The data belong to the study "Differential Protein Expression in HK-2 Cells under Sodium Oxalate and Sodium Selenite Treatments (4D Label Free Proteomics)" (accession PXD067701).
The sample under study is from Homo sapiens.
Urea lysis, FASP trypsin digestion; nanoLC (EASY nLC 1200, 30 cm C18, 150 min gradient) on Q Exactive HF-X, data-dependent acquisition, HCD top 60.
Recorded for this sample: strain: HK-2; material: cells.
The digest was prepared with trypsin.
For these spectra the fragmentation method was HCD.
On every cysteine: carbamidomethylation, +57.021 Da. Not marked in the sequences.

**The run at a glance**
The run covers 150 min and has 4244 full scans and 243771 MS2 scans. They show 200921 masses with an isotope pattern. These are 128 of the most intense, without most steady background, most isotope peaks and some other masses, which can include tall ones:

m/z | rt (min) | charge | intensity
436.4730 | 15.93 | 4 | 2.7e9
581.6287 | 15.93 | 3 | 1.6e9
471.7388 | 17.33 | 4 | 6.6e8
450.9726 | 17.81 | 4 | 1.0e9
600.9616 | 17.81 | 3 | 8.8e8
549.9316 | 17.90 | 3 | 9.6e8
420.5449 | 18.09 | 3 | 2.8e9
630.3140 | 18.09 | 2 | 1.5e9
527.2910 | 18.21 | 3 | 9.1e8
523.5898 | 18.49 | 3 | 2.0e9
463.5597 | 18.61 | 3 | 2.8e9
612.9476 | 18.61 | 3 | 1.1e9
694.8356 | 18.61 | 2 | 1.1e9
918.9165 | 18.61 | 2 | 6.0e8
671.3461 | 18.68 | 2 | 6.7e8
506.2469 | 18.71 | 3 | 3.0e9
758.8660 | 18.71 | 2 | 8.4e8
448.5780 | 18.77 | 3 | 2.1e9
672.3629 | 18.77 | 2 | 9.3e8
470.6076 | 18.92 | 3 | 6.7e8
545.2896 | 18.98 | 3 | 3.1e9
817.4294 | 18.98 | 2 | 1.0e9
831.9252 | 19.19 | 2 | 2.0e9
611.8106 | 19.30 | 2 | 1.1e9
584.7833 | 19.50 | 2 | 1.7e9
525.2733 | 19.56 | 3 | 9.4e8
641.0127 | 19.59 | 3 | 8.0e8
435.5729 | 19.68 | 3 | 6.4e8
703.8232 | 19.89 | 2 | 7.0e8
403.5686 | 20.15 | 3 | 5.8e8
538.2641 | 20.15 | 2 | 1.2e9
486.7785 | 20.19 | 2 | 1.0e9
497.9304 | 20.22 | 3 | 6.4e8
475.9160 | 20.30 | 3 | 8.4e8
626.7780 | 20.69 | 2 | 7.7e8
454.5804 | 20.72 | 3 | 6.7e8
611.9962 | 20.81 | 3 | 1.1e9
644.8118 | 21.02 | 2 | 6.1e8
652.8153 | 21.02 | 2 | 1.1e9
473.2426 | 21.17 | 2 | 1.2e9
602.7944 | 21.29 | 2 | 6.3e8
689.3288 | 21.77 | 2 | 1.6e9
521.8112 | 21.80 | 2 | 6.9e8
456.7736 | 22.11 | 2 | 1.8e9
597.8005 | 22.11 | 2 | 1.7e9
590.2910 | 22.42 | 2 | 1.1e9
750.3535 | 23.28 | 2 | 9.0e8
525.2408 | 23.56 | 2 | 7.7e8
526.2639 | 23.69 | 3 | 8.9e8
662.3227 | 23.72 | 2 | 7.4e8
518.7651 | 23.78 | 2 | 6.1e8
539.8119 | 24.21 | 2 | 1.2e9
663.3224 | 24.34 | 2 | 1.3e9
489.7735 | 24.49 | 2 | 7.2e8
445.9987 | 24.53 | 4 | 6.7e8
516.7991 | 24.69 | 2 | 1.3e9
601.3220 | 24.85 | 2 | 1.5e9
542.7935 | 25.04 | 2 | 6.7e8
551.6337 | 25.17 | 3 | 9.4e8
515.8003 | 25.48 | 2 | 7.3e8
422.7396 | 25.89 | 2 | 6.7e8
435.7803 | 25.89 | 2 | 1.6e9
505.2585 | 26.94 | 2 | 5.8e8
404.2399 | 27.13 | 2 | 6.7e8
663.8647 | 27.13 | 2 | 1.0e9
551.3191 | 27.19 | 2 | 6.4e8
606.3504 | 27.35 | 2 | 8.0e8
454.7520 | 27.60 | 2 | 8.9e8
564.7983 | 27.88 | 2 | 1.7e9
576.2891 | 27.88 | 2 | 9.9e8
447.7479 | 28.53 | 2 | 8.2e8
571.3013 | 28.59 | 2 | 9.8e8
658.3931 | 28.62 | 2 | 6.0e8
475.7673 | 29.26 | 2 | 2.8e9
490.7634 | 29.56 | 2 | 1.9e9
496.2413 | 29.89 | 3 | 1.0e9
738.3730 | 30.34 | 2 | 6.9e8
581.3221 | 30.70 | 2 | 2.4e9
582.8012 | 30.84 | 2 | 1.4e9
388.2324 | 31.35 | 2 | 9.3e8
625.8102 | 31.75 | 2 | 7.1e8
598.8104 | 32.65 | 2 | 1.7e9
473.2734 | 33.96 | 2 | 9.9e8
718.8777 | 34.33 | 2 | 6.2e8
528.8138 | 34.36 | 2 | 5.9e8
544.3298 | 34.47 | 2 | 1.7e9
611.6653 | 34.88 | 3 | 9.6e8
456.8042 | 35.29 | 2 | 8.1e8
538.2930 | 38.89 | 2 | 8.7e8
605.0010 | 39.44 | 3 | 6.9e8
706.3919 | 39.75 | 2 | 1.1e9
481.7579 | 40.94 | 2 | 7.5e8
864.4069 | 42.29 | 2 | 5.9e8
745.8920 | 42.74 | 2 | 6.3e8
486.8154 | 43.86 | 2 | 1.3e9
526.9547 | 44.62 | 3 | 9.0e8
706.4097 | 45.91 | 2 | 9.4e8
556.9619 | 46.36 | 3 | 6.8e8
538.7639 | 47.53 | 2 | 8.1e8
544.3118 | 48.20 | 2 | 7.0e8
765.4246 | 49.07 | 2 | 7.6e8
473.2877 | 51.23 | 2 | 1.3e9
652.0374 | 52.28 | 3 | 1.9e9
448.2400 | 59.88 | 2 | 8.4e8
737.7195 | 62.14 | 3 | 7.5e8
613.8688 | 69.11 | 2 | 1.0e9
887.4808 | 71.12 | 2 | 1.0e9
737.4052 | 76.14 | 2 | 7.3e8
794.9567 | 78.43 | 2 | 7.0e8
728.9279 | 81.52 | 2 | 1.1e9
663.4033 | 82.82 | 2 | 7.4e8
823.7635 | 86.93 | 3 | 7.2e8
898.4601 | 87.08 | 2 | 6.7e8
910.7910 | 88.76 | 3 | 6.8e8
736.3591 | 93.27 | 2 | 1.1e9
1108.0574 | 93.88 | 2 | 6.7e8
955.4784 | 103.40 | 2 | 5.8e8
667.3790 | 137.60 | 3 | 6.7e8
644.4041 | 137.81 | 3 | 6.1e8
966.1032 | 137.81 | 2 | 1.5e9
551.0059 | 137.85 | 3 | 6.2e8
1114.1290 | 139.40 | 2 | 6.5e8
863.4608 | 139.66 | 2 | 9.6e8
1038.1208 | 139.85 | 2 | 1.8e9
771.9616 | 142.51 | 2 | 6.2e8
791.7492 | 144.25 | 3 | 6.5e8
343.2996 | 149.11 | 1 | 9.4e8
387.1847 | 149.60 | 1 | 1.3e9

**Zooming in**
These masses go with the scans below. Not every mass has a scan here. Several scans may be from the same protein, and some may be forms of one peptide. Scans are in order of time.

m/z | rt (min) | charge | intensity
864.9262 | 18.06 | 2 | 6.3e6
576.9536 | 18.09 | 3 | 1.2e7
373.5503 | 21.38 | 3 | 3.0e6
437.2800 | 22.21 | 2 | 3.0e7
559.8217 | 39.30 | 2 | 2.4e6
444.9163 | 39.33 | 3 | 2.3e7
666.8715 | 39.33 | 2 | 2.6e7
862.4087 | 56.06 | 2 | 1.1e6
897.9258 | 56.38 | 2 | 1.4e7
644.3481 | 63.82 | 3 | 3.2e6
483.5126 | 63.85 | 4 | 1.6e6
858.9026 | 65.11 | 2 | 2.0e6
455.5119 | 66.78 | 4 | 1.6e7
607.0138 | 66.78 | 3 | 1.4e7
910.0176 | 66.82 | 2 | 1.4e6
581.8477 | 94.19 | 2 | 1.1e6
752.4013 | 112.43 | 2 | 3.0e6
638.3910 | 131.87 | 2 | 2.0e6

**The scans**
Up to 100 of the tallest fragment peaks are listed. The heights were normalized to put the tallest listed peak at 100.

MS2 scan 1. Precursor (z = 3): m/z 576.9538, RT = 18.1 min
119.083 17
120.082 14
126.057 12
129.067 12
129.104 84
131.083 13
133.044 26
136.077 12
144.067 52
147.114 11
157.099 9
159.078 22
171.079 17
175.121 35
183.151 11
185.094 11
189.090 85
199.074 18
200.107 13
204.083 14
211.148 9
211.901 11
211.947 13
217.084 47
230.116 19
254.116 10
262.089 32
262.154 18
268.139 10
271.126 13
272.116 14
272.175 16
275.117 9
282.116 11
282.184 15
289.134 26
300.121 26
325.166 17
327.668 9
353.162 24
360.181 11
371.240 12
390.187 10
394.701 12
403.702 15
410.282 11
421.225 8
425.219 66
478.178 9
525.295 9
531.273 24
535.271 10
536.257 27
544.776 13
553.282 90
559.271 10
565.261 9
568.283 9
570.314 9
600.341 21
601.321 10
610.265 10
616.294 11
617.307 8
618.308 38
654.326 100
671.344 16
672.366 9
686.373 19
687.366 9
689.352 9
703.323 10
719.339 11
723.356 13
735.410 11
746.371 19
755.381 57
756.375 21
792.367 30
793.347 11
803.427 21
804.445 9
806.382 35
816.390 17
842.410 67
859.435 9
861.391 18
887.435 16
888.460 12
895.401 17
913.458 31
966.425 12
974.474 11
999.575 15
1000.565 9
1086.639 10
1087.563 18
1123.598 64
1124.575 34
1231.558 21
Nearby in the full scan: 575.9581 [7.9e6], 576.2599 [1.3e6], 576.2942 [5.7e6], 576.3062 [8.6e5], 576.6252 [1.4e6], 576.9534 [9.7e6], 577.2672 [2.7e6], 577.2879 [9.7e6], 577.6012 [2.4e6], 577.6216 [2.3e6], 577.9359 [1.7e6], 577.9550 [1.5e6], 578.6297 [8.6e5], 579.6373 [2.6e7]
Best candidate: DTTCKPLASTTQYSR (confidence 99%)
Protein: Myoferlin (MYOF, Q9NZM1)
Peaks accounted for: 175.121 y1+ +R, 262.154 y2+ +S, 425.219 y3+ +Y, 553.282 y4+ +Q, 654.326 y5+ +T, 327.668 y5++, 755.381 y6+ +T, 842.410 y7+ +S, 913.458 y8+ +A, 1123.598 y10+ +PL, 217.084 b2+ +DT, 703.323 b6+, 816.390 b7+ +L, 887.435 b8+ +A, 974.474 b9+ +S, 535.271 y4-H2O+, 536.257 y4-NH3+, 268.139 y4-H2O++, 199.074 b2-H2O+, 300.121 b3-H2O+, 189.090 a2+, 282.184 internal-PLA, 390.187 internal-TCK, 410.282 internal-KPLA, 133.044 imm(C(cam)), 136.077 imm(Y)

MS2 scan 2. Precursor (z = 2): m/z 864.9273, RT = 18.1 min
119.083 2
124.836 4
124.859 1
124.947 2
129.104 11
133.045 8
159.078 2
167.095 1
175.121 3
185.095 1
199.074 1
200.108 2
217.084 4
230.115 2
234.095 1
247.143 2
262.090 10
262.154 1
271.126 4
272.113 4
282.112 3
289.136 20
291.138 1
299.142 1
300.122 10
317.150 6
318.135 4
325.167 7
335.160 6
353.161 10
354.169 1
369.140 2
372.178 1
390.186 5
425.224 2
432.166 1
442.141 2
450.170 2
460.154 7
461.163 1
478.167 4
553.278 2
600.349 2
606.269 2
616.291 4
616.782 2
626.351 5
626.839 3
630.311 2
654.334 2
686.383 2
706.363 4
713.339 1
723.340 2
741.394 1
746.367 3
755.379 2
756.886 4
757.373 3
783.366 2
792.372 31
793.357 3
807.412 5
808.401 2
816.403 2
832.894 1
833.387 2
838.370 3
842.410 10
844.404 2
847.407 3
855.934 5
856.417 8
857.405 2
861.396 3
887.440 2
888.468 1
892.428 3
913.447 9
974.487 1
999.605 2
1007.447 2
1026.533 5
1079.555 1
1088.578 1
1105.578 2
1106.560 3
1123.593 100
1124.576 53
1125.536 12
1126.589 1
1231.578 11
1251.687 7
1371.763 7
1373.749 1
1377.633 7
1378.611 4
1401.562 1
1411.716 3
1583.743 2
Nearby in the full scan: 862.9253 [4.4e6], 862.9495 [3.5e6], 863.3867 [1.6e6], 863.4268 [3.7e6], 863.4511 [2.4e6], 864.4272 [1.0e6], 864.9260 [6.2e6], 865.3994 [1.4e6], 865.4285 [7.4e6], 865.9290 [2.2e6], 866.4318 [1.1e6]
The same neutral mass as scan 1, at another charge and at about the same time. Recurring here: that scan's y2+, y3+, y4+, y5+, y6+, y7+, y8+ and y10+.
Best candidate: DTTCKPLASTTQYSR (confidence 99%)
Protein: Myoferlin (MYOF, Q9NZM1)
Peaks accounted for: 175.121 y1+ +R, 262.154 y2+ +S, 425.224 y3+ +Y, 553.278 y4+ +Q, 654.334 y5+ +T, 755.379 y6+ +T, 842.410 y7+ +S, 913.447 y8+ +A, 1026.533 y9+ +L, 1123.593 y10+ +P, 1251.687 y11+ +K, 626.351 y11++, 1411.716 y12+ +C, 706.363 y12++, 756.886 y13++ +T, 807.412 y14++ +T, 217.084 b2+ +DT, 318.135 b3+ +T, 478.167 b4+ +C, 606.269 b5+ +K, 816.403 b7+ +PL, 887.440 b8+ +A, 1105.578 y10-H2O+, 1106.560 y10-NH3+, 199.074 b2-H2O+, 300.122 b3-H2O+, 460.154 b4-H2O+, 450.170 a4+, 856.417 p-NH3++, 390.186 internal-TCK, 133.045 imm(C(cam))

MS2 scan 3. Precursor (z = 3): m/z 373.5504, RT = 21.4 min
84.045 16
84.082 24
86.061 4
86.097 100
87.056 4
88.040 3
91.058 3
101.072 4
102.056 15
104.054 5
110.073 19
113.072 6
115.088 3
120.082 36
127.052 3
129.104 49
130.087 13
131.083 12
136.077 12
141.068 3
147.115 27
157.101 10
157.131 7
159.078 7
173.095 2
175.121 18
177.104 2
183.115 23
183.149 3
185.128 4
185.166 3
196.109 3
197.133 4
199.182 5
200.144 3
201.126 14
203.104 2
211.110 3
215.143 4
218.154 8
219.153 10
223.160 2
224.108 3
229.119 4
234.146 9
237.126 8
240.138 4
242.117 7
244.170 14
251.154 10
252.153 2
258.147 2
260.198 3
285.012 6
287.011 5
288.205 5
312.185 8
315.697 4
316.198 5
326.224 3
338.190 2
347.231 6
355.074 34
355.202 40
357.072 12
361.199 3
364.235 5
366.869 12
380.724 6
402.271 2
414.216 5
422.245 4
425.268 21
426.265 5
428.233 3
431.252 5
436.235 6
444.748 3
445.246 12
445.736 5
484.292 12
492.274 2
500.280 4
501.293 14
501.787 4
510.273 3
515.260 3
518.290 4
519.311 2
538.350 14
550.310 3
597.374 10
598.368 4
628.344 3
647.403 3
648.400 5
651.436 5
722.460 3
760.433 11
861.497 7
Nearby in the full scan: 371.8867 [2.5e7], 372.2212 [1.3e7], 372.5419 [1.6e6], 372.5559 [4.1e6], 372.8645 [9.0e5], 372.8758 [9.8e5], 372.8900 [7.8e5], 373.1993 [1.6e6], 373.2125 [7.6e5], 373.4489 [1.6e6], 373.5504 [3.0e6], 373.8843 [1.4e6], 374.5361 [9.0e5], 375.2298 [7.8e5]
Best candidate: VGTTYLHLSK (confidence 99%)
Protein: Myoferlin (MYOF, Q9NZM1)
Peaks accounted for: 147.115 y1+ +K, 234.146 y2+ +S, 347.231 y3+ +L, 484.292 y4+ +H, 597.374 y5+ +L, 760.433 y6+ +Y, 380.724 y6++, 861.497 y7+ +T, 431.252 y7++, 510.273 y9++ +GT, 157.101 b2+ +VG, 258.147 b3+ +T, 130.087 y1-NH3+, 422.245 y7-H2O++, 240.138 b3-H2O+, 129.104 a2+, 364.235 internal-LHL, 414.216 internal-YLH, 84.082 imm(K-NH3), 86.097 imm(L/I), 110.073 imm(H), 136.077 imm(Y)

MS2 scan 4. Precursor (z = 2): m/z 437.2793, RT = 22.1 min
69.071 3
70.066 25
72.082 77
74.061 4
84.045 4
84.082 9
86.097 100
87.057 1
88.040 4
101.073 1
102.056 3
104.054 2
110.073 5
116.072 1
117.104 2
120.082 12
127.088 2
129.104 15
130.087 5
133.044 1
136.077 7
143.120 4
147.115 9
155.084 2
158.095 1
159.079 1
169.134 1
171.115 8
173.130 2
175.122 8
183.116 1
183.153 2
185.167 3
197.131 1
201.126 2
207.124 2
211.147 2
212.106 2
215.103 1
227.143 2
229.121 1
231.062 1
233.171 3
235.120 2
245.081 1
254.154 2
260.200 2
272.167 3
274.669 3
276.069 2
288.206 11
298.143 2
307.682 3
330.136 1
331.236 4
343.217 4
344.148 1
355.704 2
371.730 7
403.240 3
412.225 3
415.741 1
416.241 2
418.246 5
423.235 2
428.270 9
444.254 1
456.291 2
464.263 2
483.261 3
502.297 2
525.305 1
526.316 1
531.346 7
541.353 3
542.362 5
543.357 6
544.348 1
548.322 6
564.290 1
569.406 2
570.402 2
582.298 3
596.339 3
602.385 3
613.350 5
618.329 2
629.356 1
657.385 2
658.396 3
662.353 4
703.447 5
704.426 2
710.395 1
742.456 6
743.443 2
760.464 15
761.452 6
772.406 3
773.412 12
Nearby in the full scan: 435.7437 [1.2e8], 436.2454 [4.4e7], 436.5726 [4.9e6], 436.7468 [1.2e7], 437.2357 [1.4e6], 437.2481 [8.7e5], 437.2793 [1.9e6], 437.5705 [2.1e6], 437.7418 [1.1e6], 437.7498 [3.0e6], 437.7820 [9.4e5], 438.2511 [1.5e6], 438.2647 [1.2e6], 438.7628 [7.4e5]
Best candidate: IGTATVALK (confidence 99%)
Protein: Myoferlin (MYOF, Q9NZM1)
Peaks accounted for: 147.115 y1+ +K, 260.200 y2+ +L, 331.236 y3+ +A, 531.346 y5+ +TV, 602.385 y6+ +A, 703.447 y7+ +T, 760.464 y8+ +G, 171.115 b2+ +IG, 272.167 b3+ +T, 444.254 b5+ +AT, 129.104 y1-H2O+, 130.087 y1-NH3+, 343.217 y7-H2O++, 742.456 y8-H2O+, 743.443 y8-NH3+, 371.730 y8-H2O++, 254.154 b3-H2O+, 525.305 b6-H2O+, 596.339 b7-H2O+, 143.120 a2+, 428.270 p-H2O++, 159.079 internal-GT, 173.130 internal-TV-CO, 183.116 internal-TV-H2O, 201.126 internal-TV, 72.082 imm(V), 74.061 imm(T), 84.082 imm(K-NH3), 86.097 imm(L/I)

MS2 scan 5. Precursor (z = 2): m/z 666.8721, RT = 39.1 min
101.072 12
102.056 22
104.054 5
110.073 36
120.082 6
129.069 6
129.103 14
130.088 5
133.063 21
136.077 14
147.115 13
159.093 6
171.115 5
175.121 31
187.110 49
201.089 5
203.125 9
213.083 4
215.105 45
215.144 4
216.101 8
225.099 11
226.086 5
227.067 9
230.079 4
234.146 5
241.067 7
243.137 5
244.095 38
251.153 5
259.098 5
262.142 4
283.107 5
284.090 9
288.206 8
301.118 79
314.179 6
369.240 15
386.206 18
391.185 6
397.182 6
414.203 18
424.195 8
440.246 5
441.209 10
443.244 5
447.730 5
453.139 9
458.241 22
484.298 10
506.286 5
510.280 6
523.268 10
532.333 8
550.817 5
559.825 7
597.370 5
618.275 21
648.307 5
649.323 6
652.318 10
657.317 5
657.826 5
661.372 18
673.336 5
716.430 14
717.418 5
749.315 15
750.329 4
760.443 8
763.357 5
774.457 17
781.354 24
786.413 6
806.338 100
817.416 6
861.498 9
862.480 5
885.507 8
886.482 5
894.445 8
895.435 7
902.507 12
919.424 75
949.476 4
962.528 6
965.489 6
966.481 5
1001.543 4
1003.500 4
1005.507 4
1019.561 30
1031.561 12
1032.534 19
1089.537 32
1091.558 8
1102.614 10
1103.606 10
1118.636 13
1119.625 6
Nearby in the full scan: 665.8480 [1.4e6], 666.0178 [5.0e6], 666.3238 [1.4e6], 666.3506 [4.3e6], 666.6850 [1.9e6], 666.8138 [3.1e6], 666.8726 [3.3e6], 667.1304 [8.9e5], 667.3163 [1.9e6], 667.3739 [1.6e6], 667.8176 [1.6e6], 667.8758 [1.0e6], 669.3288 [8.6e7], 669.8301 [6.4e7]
Relative to scan 3, this peptide measures about 214.10 Da heavier. Recurring here: scan 3's y1+, y2+, y4+, y5+, y6+, y7+ and y9++.
Best candidate: DVVGTTYLHLSK (confidence 99%)
Protein: Myoferlin (MYOF, Q9NZM1)
Peaks accounted for: 147.115 y1+ +K, 234.146 y2+ +S, 484.298 y4+ +HL, 597.370 y5+ +L, 760.443 y6+ +Y, 861.498 y7+ +T, 962.528 y8+ +T, 1019.561 y9+ +G, 510.280 y9++, 1118.636 y10+ +V, 559.825 y10++, 215.105 b2+ +DV, 314.179 b3+ +V, 129.103 y1-H2O+, 130.088 y1-NH3+, 1001.543 y9-H2O+, 550.817 y10-H2O++, 187.110 a2+, 110.073 imm(H), 136.077 imm(Y)

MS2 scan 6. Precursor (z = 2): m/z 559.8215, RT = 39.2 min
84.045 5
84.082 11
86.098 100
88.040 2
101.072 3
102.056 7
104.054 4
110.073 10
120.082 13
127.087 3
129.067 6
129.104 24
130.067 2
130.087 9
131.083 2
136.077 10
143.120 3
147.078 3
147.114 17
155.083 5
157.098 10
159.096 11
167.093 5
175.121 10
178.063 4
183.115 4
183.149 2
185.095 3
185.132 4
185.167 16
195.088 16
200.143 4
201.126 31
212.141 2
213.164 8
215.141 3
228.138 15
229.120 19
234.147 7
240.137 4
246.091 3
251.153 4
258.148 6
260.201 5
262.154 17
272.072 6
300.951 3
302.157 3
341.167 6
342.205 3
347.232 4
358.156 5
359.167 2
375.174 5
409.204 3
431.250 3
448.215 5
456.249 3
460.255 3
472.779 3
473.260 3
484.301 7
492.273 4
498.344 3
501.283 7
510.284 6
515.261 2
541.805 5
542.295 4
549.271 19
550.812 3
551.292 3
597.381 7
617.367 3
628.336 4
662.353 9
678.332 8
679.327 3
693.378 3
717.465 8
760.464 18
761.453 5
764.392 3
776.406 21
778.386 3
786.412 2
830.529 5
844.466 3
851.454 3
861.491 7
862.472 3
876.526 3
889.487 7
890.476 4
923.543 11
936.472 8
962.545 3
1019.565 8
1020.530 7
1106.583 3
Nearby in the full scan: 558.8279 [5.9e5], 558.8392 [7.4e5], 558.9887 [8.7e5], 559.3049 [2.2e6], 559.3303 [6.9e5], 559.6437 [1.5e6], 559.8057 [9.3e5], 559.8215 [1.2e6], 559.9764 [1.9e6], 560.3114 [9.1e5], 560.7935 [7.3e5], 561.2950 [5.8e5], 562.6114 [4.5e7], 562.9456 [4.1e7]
The same neutral mass as scan 3, in a different charge state, but 18 min later. Recurring here: scan 3's b3+, y1+, y2+, y3+, y5+, y7+, y7++ and y9++.
Best candidate: VGTTYLHLSK (confidence 99%)
Protein: Myoferlin (MYOF, Q9NZM1)
Peaks accounted for: 147.114 y1+ +K, 234.147 y2+ +S, 347.232 y3+ +L, 597.381 y5+ +LH, 861.491 y7+ +TY, 431.250 y7++, 962.545 y8+ +T, 1019.565 y9+ +G, 510.284 y9++, 157.098 b2+ +VG, 258.148 b3+ +T, 130.087 y1-NH3+, 844.466 y7-NH3+, 473.260 y8-NH3++, 501.283 y9-H2O++, 240.137 b3-H2O+, 129.104 a2+, 550.812 p-H2O++, 84.082 imm(K-NH3), 86.098 imm(L/I), 110.073 imm(H), 136.077 imm(Y)

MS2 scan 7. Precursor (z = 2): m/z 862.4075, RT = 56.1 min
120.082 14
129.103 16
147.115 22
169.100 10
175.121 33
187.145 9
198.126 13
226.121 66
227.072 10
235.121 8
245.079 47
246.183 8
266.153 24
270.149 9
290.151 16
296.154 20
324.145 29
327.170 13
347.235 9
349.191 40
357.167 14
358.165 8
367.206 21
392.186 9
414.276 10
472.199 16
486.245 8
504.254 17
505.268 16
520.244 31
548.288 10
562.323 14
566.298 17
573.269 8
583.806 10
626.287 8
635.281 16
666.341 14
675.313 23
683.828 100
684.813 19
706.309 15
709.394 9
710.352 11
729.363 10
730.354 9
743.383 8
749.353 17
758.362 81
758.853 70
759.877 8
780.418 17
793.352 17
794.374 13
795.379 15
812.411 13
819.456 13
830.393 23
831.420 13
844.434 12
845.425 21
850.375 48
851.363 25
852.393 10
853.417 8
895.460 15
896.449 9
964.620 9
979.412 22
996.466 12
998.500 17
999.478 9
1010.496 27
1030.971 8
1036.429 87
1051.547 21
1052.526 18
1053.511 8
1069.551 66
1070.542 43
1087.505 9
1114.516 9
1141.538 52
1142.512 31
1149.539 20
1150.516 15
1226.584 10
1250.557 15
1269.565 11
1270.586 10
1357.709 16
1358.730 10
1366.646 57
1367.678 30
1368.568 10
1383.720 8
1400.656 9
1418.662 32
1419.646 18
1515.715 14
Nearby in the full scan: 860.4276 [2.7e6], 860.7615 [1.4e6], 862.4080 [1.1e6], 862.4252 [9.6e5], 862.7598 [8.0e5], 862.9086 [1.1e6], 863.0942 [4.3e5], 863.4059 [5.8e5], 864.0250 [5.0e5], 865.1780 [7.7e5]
Best candidate: EDIPQMDDAFSQTVK (confidence 99%)
Protein: Myoferlin (MYOF, Q9NZM1)
Peaks accounted for: 147.115 y1+ +K, 246.183 y2+ +V, 347.235 y3+ +T, 562.323 y5+ +SQ, 709.394 y6+ +F, 780.418 y7+ +A, 895.460 y8+ +D, 1010.496 y9+ +D, 1141.538 y10+ +M, 1269.565 y11+ +Q, 635.281 y11++, 1366.646 y12+ +P, 683.828 y12++, 245.079 b2+ +ED, 358.165 b3+ +I, 129.103 y1-H2O+, 626.287 y11-H2O++, 675.313 y12-NH3++, 227.072 b2-H2O+, 120.082 imm(F)

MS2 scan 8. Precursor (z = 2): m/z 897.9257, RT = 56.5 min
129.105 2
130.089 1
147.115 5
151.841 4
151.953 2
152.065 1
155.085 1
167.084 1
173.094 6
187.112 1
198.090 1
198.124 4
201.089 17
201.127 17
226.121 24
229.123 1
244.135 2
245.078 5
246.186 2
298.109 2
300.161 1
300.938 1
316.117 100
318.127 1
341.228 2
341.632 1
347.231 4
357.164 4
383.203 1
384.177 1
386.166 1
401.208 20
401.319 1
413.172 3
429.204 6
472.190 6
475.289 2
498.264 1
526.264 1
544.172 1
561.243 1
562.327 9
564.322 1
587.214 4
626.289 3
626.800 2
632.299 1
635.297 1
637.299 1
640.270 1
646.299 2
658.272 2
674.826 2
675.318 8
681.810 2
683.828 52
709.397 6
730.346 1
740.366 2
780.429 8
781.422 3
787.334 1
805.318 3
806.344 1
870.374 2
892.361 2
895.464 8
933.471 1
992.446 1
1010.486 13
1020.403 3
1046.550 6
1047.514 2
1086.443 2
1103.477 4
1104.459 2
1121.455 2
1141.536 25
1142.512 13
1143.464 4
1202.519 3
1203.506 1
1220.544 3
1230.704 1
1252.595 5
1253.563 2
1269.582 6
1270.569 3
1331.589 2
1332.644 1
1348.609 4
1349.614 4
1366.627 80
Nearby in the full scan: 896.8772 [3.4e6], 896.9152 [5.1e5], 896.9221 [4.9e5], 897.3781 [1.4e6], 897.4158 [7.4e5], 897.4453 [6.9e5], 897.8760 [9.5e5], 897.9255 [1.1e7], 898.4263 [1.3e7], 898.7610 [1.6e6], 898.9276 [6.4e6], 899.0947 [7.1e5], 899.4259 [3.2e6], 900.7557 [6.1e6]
Against scan 7, this peptide measures about 71.04 Da heavier. The peaks in common include that scan's y7+, y8+, y9+, y10+, y11+, y11++, y12+ and y12++. Moved by the same mass: that scan's b2+ to 316.117 (b3+ here), b3+ to 429.204 (b4+ here).
Best candidate: AEDIPQMDDAFSQTVK (confidence 99%)
Protein: Myoferlin (MYOF, Q9NZM1)
Peaks accounted for: 147.115 y1+ +K, 246.186 y2+ +V, 347.231 y3+ +T, 475.289 y4+ +Q, 562.327 y5+ +S, 709.397 y6+ +F, 780.429 y7+ +A, 895.464 y8+ +D, 1010.486 y9+ +D, 1141.536 y10+ +M, 1269.582 y11+ +Q, 635.297 y11++, 1366.627 y12+ +P, 683.828 y12++, 740.366 y13++ +I, 201.089 b2+ +AE, 316.117 b3+ +D, 429.204 b4+ +I, 526.264 b5+ +P, 1086.443 b10+, 129.105 y1-H2O+, 130.089 y1-NH3+, 626.289 y11-H2O++, 1348.609 y12-H2O+, 1349.614 y12-NH3+, 674.826 y12-H2O++, 675.318 y12-NH3++, 298.109 b3-H2O+, 637.299 b6-NH3+, 173.094 a2+, 401.208 a4+, 498.264 a5+, 198.124 internal-PQ-CO, 201.127 internal-TV, 226.121 internal-PQ, 229.123 internal-DI, 245.078 internal-ED, 357.164 internal-PQM, 472.190 internal-PQMD

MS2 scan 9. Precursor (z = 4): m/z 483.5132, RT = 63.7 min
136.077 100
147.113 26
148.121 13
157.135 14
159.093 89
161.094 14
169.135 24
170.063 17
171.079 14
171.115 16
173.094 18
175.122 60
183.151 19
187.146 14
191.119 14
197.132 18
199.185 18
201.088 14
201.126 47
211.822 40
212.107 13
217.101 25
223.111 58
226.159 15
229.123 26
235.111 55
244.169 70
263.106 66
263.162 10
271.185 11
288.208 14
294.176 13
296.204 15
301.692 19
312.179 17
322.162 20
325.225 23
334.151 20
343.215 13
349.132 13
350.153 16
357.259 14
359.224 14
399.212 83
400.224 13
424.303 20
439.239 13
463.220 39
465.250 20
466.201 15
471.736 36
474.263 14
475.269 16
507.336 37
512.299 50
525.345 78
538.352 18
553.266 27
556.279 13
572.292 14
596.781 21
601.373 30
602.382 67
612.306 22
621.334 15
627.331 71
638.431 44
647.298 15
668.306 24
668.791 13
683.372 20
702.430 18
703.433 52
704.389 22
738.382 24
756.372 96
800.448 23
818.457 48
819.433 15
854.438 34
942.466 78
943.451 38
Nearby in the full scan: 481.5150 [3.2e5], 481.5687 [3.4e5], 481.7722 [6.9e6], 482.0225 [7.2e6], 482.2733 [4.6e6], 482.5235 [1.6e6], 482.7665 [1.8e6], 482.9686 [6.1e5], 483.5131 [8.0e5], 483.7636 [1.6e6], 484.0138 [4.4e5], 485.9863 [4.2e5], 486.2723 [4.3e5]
Best candidate: KPVVTLTSYWEDISHR (confidence 99%)
Protein: Myoferlin (MYOF, Q9NZM1)
Peaks accounted for: 175.122 y1+ +R, 312.179 y2+ +H, 399.212 y3+ +S, 512.299 y4+ +I, 627.331 y5+ +D, 756.372 y6+ +E, 942.466 y7+ +W, 471.736 y7++, 553.266 y8++ +Y, 596.781 y9++ +S, 647.298 y10++ +T, 226.159 b2+ +KP, 325.225 b3+ +V, 424.303 b4+ +V, 525.345 b5+ +T, 638.431 b6+ +L, 463.220 y7-NH3++, 507.336 b5-H2O+, 136.077 imm(Y), 159.093 imm(W)

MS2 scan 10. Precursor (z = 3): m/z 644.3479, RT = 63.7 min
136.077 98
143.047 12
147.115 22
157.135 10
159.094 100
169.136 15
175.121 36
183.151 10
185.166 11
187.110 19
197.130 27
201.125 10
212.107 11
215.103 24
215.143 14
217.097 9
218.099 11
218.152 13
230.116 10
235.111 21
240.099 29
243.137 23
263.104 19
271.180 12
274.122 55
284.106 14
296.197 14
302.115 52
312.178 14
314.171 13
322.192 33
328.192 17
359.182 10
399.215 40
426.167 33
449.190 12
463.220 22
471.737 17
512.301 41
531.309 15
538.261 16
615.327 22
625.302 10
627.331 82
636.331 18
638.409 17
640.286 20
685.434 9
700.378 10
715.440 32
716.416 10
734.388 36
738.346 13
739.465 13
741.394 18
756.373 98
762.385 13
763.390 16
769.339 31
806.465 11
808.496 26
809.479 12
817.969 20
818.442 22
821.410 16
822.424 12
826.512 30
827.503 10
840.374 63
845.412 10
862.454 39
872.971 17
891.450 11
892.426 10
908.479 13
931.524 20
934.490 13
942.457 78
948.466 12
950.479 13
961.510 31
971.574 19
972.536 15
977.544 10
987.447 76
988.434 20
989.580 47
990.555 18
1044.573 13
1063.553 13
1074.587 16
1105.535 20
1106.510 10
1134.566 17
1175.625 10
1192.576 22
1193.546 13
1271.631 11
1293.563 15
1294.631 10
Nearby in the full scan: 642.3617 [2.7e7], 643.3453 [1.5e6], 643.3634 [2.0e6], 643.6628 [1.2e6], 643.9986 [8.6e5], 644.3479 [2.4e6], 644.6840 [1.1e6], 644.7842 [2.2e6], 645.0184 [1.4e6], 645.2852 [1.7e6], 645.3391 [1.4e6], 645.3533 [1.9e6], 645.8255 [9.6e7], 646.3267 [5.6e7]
The same neutral mass as scan 9, at another charge and at about the same time. Shared peaks include that scan's y1+, y2+, y3+, y4+, y5+, y6+, y7+ and y7++.
Best candidate: KPVVTLTSYWEDISHR (confidence 99%)
Protein: Myoferlin (MYOF, Q9NZM1)
Peaks accounted for: 175.121 y1+ +R, 312.178 y2+ +H, 399.215 y3+ +S, 512.301 y4+ +I, 627.331 y5+ +D, 314.171 y5++, 756.373 y6+ +E, 942.457 y7+ +W, 471.737 y7++, 1105.535 y8+ +Y, 826.512 b8+, 989.580 b9+ +Y, 463.220 y7-NH3++, 808.496 b8-H2O+, 809.479 b8-NH3+, 971.574 b9-H2O+, 972.536 b9-NH3+, 136.077 imm(Y), 159.094 imm(W)

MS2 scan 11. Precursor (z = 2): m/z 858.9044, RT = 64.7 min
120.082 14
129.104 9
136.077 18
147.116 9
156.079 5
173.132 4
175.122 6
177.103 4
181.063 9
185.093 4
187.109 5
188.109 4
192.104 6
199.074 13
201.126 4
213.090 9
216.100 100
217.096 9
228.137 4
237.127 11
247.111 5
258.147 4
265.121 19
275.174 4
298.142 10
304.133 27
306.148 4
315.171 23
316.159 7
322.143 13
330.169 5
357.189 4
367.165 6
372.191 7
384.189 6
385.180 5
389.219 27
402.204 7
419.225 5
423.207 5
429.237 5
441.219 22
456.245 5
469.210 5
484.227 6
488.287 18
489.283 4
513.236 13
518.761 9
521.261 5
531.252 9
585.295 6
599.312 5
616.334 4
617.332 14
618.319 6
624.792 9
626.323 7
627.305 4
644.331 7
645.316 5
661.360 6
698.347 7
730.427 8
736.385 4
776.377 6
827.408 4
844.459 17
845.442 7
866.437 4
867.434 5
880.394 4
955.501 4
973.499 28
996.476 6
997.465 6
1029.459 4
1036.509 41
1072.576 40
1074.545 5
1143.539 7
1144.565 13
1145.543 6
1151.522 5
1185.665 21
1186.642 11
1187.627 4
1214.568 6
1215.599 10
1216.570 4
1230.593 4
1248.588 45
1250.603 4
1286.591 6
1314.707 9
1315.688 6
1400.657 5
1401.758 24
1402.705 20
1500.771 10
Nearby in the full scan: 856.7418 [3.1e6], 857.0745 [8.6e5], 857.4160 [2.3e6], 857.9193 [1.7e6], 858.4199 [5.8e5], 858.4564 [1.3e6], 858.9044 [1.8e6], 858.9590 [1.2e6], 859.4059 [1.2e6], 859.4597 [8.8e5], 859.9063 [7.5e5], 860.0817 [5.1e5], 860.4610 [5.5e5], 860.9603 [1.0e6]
Best candidate: YTGFPDPYDELNTGK (confidence 99%)
Protein: Myoferlin (MYOF, Q9NZM1)
Peaks accounted for: 147.116 y1+ +K, 419.225 y4+ +NTG, 661.360 y6+ +EL, 776.377 y7+ +D, 1036.509 y9+ +PY, 518.761 y9++, 1151.522 y10+ +D, 1248.588 y11+ +P, 624.792 y11++, 265.121 b2+ +YT, 322.143 b3+ +G, 469.210 b4+ +F, 129.104 y1-H2O+, 187.109 y2-NH3+, 402.204 y4-NH3+, 644.331 y6-NH3+, 1230.593 y11-H2O+, 247.111 b2-H2O+, 304.133 b3-H2O+, 237.127 a2+, 441.219 a4+, 306.148 internal-TGF, 120.082 imm(F), 136.077 imm(Y)

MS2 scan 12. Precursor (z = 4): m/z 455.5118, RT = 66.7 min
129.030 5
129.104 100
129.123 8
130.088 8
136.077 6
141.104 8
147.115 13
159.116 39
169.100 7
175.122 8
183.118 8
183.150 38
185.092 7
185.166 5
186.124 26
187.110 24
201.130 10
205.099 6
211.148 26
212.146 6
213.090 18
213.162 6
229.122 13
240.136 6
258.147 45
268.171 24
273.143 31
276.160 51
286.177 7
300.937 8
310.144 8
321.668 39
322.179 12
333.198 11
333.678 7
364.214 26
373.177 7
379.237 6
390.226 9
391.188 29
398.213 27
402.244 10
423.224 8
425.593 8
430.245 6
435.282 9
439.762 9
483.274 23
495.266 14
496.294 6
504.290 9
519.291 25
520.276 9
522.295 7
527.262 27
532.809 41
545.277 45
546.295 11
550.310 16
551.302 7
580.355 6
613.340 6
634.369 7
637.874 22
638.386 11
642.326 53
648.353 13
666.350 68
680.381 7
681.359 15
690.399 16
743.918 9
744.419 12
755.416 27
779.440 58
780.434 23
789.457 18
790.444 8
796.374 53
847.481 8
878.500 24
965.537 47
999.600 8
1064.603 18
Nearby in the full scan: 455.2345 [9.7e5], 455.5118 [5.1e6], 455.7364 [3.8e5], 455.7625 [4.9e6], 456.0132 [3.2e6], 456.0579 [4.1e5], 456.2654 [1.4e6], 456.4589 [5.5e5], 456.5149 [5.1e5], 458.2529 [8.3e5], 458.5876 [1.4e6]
Best candidate: FGKPDPIVSVIFKDEK (confidence 99%)
Protein: Myoferlin (MYOF, Q9NZM1)
Peaks accounted for: 147.115 y1+ +K, 276.160 y2+ +E, 391.188 y3+ +D, 519.291 y4+ +K, 666.350 y5+ +F, 333.678 y5++, 779.440 y6+ +I, 390.226 y6++, 878.500 y7+ +V, 439.762 y7++, 965.537 y8+ +S, 483.274 y8++, 1064.603 y9+ +V, 532.809 y9++, 637.874 y11++ +PI, 425.593 y11+++, 743.918 y13++ +PD, 205.099 b2+ +FG, 333.198 b3+ +K, 430.245 b4+ +P, 545.277 b5+ +D, 273.143 b5++, 642.326 b6+ +P, 321.668 b6++, 755.416 b7+ +I, 129.104 y1-H2O+, 130.088 y1-NH3+, 258.147 y2-H2O+, 373.177 y3-H2O+, 648.353 y5-H2O+, 580.355 y10-H2O++, 527.262 b5-H2O+, 159.116 internal-VS-CO, 169.100 internal-VS-H2O, 183.150 internal-PI-CO, 185.166 internal-IV-CO, 186.124 internal-GK, 187.110 internal-VS, 211.148 internal-PI, 213.090 internal-PD, 213.162 internal-IV, 268.171 internal-VSV-H2O, 286.177 internal-VSV, 310.144 internal-PDP, 504.290 internal-IFKD, 522.295 internal-PDPIV, 744.419 y13++ isotope

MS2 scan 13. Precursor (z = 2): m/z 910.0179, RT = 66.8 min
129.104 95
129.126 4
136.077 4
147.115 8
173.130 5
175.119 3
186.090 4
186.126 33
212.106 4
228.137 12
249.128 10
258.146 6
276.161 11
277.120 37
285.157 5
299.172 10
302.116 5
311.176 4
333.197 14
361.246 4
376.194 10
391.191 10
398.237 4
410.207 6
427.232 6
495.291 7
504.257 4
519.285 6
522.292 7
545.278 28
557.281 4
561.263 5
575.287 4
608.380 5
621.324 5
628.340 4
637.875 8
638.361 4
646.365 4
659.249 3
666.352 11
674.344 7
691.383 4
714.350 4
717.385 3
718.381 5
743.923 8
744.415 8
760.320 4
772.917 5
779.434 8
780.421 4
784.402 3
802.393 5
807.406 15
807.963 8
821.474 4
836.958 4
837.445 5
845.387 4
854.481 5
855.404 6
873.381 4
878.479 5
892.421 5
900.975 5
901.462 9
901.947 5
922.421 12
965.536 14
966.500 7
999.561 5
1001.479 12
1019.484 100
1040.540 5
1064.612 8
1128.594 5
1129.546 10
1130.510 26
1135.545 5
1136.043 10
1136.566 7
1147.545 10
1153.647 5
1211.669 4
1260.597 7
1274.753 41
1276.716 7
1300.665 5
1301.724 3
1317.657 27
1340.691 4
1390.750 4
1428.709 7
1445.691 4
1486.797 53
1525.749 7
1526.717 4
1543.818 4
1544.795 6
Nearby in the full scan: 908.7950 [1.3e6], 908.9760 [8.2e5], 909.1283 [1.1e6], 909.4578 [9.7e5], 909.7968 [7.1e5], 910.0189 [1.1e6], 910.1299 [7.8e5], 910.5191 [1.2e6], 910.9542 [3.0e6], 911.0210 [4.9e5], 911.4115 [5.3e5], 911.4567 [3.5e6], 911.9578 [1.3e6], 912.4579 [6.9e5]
Same neutral mass as scan 12, at another charge and at about the same time. The peaks in common include scan 12's y3+, y4+, y5+, y6+, y8+, y9+, y11++ and y13++.
Best candidate: FGKPDPIVSVIFKDEK (confidence 99%)
Protein: Myoferlin (MYOF, Q9NZM1)
Peaks accounted for: 147.115 y1+ +K, 276.161 y2+ +E, 391.191 y3+ +D, 519.285 y4+ +K, 666.352 y5+ +F, 779.434 y6+ +I, 965.536 y8+ +SV, 1064.612 y9+ +V, 1274.753 y11+ +PI, 637.875 y11++, 1486.797 y13+ +PD, 743.923 y13++, 807.963 y14++ +K, 333.197 b3+ +FGK, 545.278 b5+ +PD, 854.481 b8+ +PIV, 1153.647 b11+ +SVI, 836.958 b15++, 129.104 y1-H2O+, 258.146 y2-H2O+, 837.445 b8-NH3+

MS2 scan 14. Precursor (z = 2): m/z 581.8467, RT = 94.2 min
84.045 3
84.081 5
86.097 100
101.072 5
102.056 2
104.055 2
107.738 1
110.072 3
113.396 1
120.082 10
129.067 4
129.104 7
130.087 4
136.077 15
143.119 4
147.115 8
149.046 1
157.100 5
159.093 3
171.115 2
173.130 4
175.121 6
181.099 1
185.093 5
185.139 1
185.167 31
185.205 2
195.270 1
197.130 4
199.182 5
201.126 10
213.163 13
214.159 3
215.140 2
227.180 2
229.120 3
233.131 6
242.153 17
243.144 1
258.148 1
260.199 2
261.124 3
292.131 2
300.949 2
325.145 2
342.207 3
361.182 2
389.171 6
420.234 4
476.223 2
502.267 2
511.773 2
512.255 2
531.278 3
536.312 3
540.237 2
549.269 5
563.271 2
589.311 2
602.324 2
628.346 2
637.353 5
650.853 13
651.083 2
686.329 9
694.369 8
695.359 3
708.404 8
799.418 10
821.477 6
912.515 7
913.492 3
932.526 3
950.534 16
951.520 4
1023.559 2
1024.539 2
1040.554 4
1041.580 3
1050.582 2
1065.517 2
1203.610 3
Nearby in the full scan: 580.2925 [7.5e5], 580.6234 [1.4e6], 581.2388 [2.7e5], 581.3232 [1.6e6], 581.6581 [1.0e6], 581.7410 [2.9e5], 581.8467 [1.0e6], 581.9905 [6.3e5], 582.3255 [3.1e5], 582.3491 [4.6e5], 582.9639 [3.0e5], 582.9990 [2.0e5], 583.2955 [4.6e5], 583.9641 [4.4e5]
Best candidate: LVELATFLEK (confidence 99%)
Protein: Myoferlin (MYOF, Q9NZM1)
Peaks accounted for: 147.115 y1+ +K, 536.312 y4+ +FLE, 637.353 y5+ +T, 708.404 y6+ +A, 821.477 y7+ +L, 950.534 y8+ +E, 213.163 b2+ +LV, 342.207 b3+ +E, 129.104 y1-H2O+, 130.087 y1-NH3+, 258.148 y2-H2O+, 932.526 y8-H2O+, 185.167 a2+, 201.126 internal-VE-CO, 229.120 internal-VE, 84.045 imm(E-H2O), 84.081 imm(K-NH3), 86.097 imm(L/I), 102.056 imm(E), 120.082 imm(F)

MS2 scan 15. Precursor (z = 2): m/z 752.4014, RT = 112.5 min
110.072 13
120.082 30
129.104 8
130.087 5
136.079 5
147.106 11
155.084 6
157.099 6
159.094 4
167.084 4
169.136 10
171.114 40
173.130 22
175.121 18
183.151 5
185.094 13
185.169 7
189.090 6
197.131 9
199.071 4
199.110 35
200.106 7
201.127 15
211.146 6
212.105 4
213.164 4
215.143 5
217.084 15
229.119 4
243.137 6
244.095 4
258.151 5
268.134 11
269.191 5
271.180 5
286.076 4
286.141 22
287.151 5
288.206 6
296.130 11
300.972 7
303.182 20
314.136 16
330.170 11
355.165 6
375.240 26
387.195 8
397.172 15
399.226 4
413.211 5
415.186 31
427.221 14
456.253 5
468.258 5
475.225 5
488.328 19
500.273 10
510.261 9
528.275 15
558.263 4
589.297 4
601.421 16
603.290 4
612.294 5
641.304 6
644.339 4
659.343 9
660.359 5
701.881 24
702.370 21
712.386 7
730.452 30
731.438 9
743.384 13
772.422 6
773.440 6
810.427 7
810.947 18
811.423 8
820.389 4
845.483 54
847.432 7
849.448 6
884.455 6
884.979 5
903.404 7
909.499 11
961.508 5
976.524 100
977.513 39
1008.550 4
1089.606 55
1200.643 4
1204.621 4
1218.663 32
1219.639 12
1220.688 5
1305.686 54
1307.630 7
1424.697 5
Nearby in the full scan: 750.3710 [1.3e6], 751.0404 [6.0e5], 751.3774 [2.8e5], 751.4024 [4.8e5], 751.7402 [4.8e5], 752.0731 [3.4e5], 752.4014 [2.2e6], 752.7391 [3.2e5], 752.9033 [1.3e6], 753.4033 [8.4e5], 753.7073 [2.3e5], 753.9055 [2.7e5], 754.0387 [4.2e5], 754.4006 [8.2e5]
Best candidate: TPSELMDEIISIR (confidence 99%)
Protein: Myoferlin (MYOF, Q9NZM1)
Peaks accounted for: 175.121 y1+ +R, 288.206 y2+ +I, 375.240 y3+ +S, 488.328 y4+ +I, 730.452 y6+ +EI, 845.483 y7+ +D, 976.524 y8+ +M, 1089.606 y9+ +L, 1218.663 y10+ +E, 1305.686 y11+ +S, 701.881 y12++ +P, 199.110 b2+ +TP, 286.141 b3+ +S, 415.186 b4+ +E, 528.275 b5+ +L, 271.180 y2-NH3+, 1200.643 y10-H2O+, 644.339 y11-H2O++, 268.134 b3-H2O+, 397.172 b4-H2O+, 510.261 b5-H2O+, 641.304 b6-H2O+, 171.114 a2+, 258.151 a3+, 387.195 a4+, 743.384 p-H2O++, 157.099 internal-PS-CO, 167.084 internal-PS-H2O, 173.130 internal-IS-CO, 185.094 internal-PS, 189.090 internal-SE-CO, 199.071 internal-SE-H2O, 201.127 internal-IS, 215.143 internal-EL-CO, 217.084 internal-SE, 243.137 internal-EL, 296.130 internal-PSE-H2O, 314.136 internal-PSE, 330.170 internal-SEL, 427.221 internal-PSEL, 558.263 internal-PSELM

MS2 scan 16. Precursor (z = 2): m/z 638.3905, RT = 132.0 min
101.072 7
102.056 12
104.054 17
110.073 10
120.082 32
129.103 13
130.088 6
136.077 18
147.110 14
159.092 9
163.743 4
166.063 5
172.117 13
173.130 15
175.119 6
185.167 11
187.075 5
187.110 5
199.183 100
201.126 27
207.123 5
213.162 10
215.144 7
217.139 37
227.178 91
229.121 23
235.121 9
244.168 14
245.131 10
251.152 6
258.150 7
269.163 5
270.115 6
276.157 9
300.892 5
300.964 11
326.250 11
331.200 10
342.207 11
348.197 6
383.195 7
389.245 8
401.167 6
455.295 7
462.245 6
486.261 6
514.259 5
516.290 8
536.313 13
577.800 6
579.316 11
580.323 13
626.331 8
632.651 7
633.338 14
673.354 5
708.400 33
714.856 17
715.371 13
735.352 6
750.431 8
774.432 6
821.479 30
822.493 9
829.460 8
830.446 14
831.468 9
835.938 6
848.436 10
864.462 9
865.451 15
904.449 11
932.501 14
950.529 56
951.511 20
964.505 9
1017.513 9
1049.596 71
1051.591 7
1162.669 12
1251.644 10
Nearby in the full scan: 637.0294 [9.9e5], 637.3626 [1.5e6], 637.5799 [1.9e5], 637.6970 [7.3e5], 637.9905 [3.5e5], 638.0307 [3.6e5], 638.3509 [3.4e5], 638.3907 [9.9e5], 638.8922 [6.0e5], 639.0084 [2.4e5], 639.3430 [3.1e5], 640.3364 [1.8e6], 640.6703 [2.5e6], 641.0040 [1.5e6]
Compared with scan 14, this peptide measures about 113.09 Da heavier. Shared peaks include that scan's y1+, y4+, y6+, y7+ and y8+. Moved by the same mass: scan 14's b2+ to 326.250 (b3+ here), b3+ to 455.295 (b4+ here).
Best candidate: ILVELATFLEK (confidence 99%)
Protein: Myoferlin (MYOF, Q9NZM1)
Peaks accounted for: 147.110 y1+ +K, 276.157 y2+ +E, 389.245 y3+ +L, 536.313 y4+ +F, 708.400 y6+ +AT, 821.479 y7+ +L, 950.529 y8+ +E, 1049.596 y9+ +V, 1162.669 y10+ +L, 227.178 b2+ +IL, 326.250 b3+ +V, 455.295 b4+ +E, 129.103 y1-H2O+, 130.088 y1-NH3+, 258.150 y2-H2O+, 932.501 y8-H2O+, 516.290 y9-H2O++, 199.183 a2+, 185.167 internal-LV-CO, 201.126 internal-VE-CO, 213.162 internal-LV, 229.121 internal-VE, 342.207 internal-LVE, 102.056 imm(E), 120.082 imm(F)

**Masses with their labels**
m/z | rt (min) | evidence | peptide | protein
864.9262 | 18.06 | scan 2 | DTTCKPLASTTQYSR | MYOF
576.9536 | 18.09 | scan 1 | DTTCKPLASTTQYSR | MYOF
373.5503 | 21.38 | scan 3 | VGTTYLHLSK | MYOF
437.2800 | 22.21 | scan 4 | IGTATVALK | MYOF
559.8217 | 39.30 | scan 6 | VGTTYLHLSK | MYOF
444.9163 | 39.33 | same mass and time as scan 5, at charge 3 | DVVGTTYLHLSK | MYOF
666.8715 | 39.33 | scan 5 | DVVGTTYLHLSK | MYOF
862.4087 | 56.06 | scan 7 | EDIPQMDDAFSQTVK | MYOF
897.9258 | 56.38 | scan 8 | AEDIPQMDDAFSQTVK | MYOF
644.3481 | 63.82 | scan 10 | KPVVTLTSYWEDISHR | MYOF
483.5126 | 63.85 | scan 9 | KPVVTLTSYWEDISHR | MYOF
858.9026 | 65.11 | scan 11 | YTGFPDPYDELNTGK | MYOF
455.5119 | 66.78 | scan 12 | FGKPDPIVSVIFKDEK | MYOF
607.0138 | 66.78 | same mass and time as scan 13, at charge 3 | FGKPDPIVSVIFKDEK | MYOF
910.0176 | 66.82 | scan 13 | FGKPDPIVSVIFKDEK | MYOF
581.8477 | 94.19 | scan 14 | LVELATFLEK | MYOF
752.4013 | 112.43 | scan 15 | TPSELMDEIISIR | MYOF
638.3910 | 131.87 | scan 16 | ILVELATFLEK | MYOF

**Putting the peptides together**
- Scans 1, 2, 3, 4, 5, 6, 7, 8, 9, 10, 11, 12, 13, 14, 15 and 16: 12 peptides of Myoferlin (MYOF, Q9NZM1). These scans cover residues 17-32, 81-89, 252-264, 367-382, 452-463, 513-527, 537-547, 607-621 and 638-653 of its 2061 residues.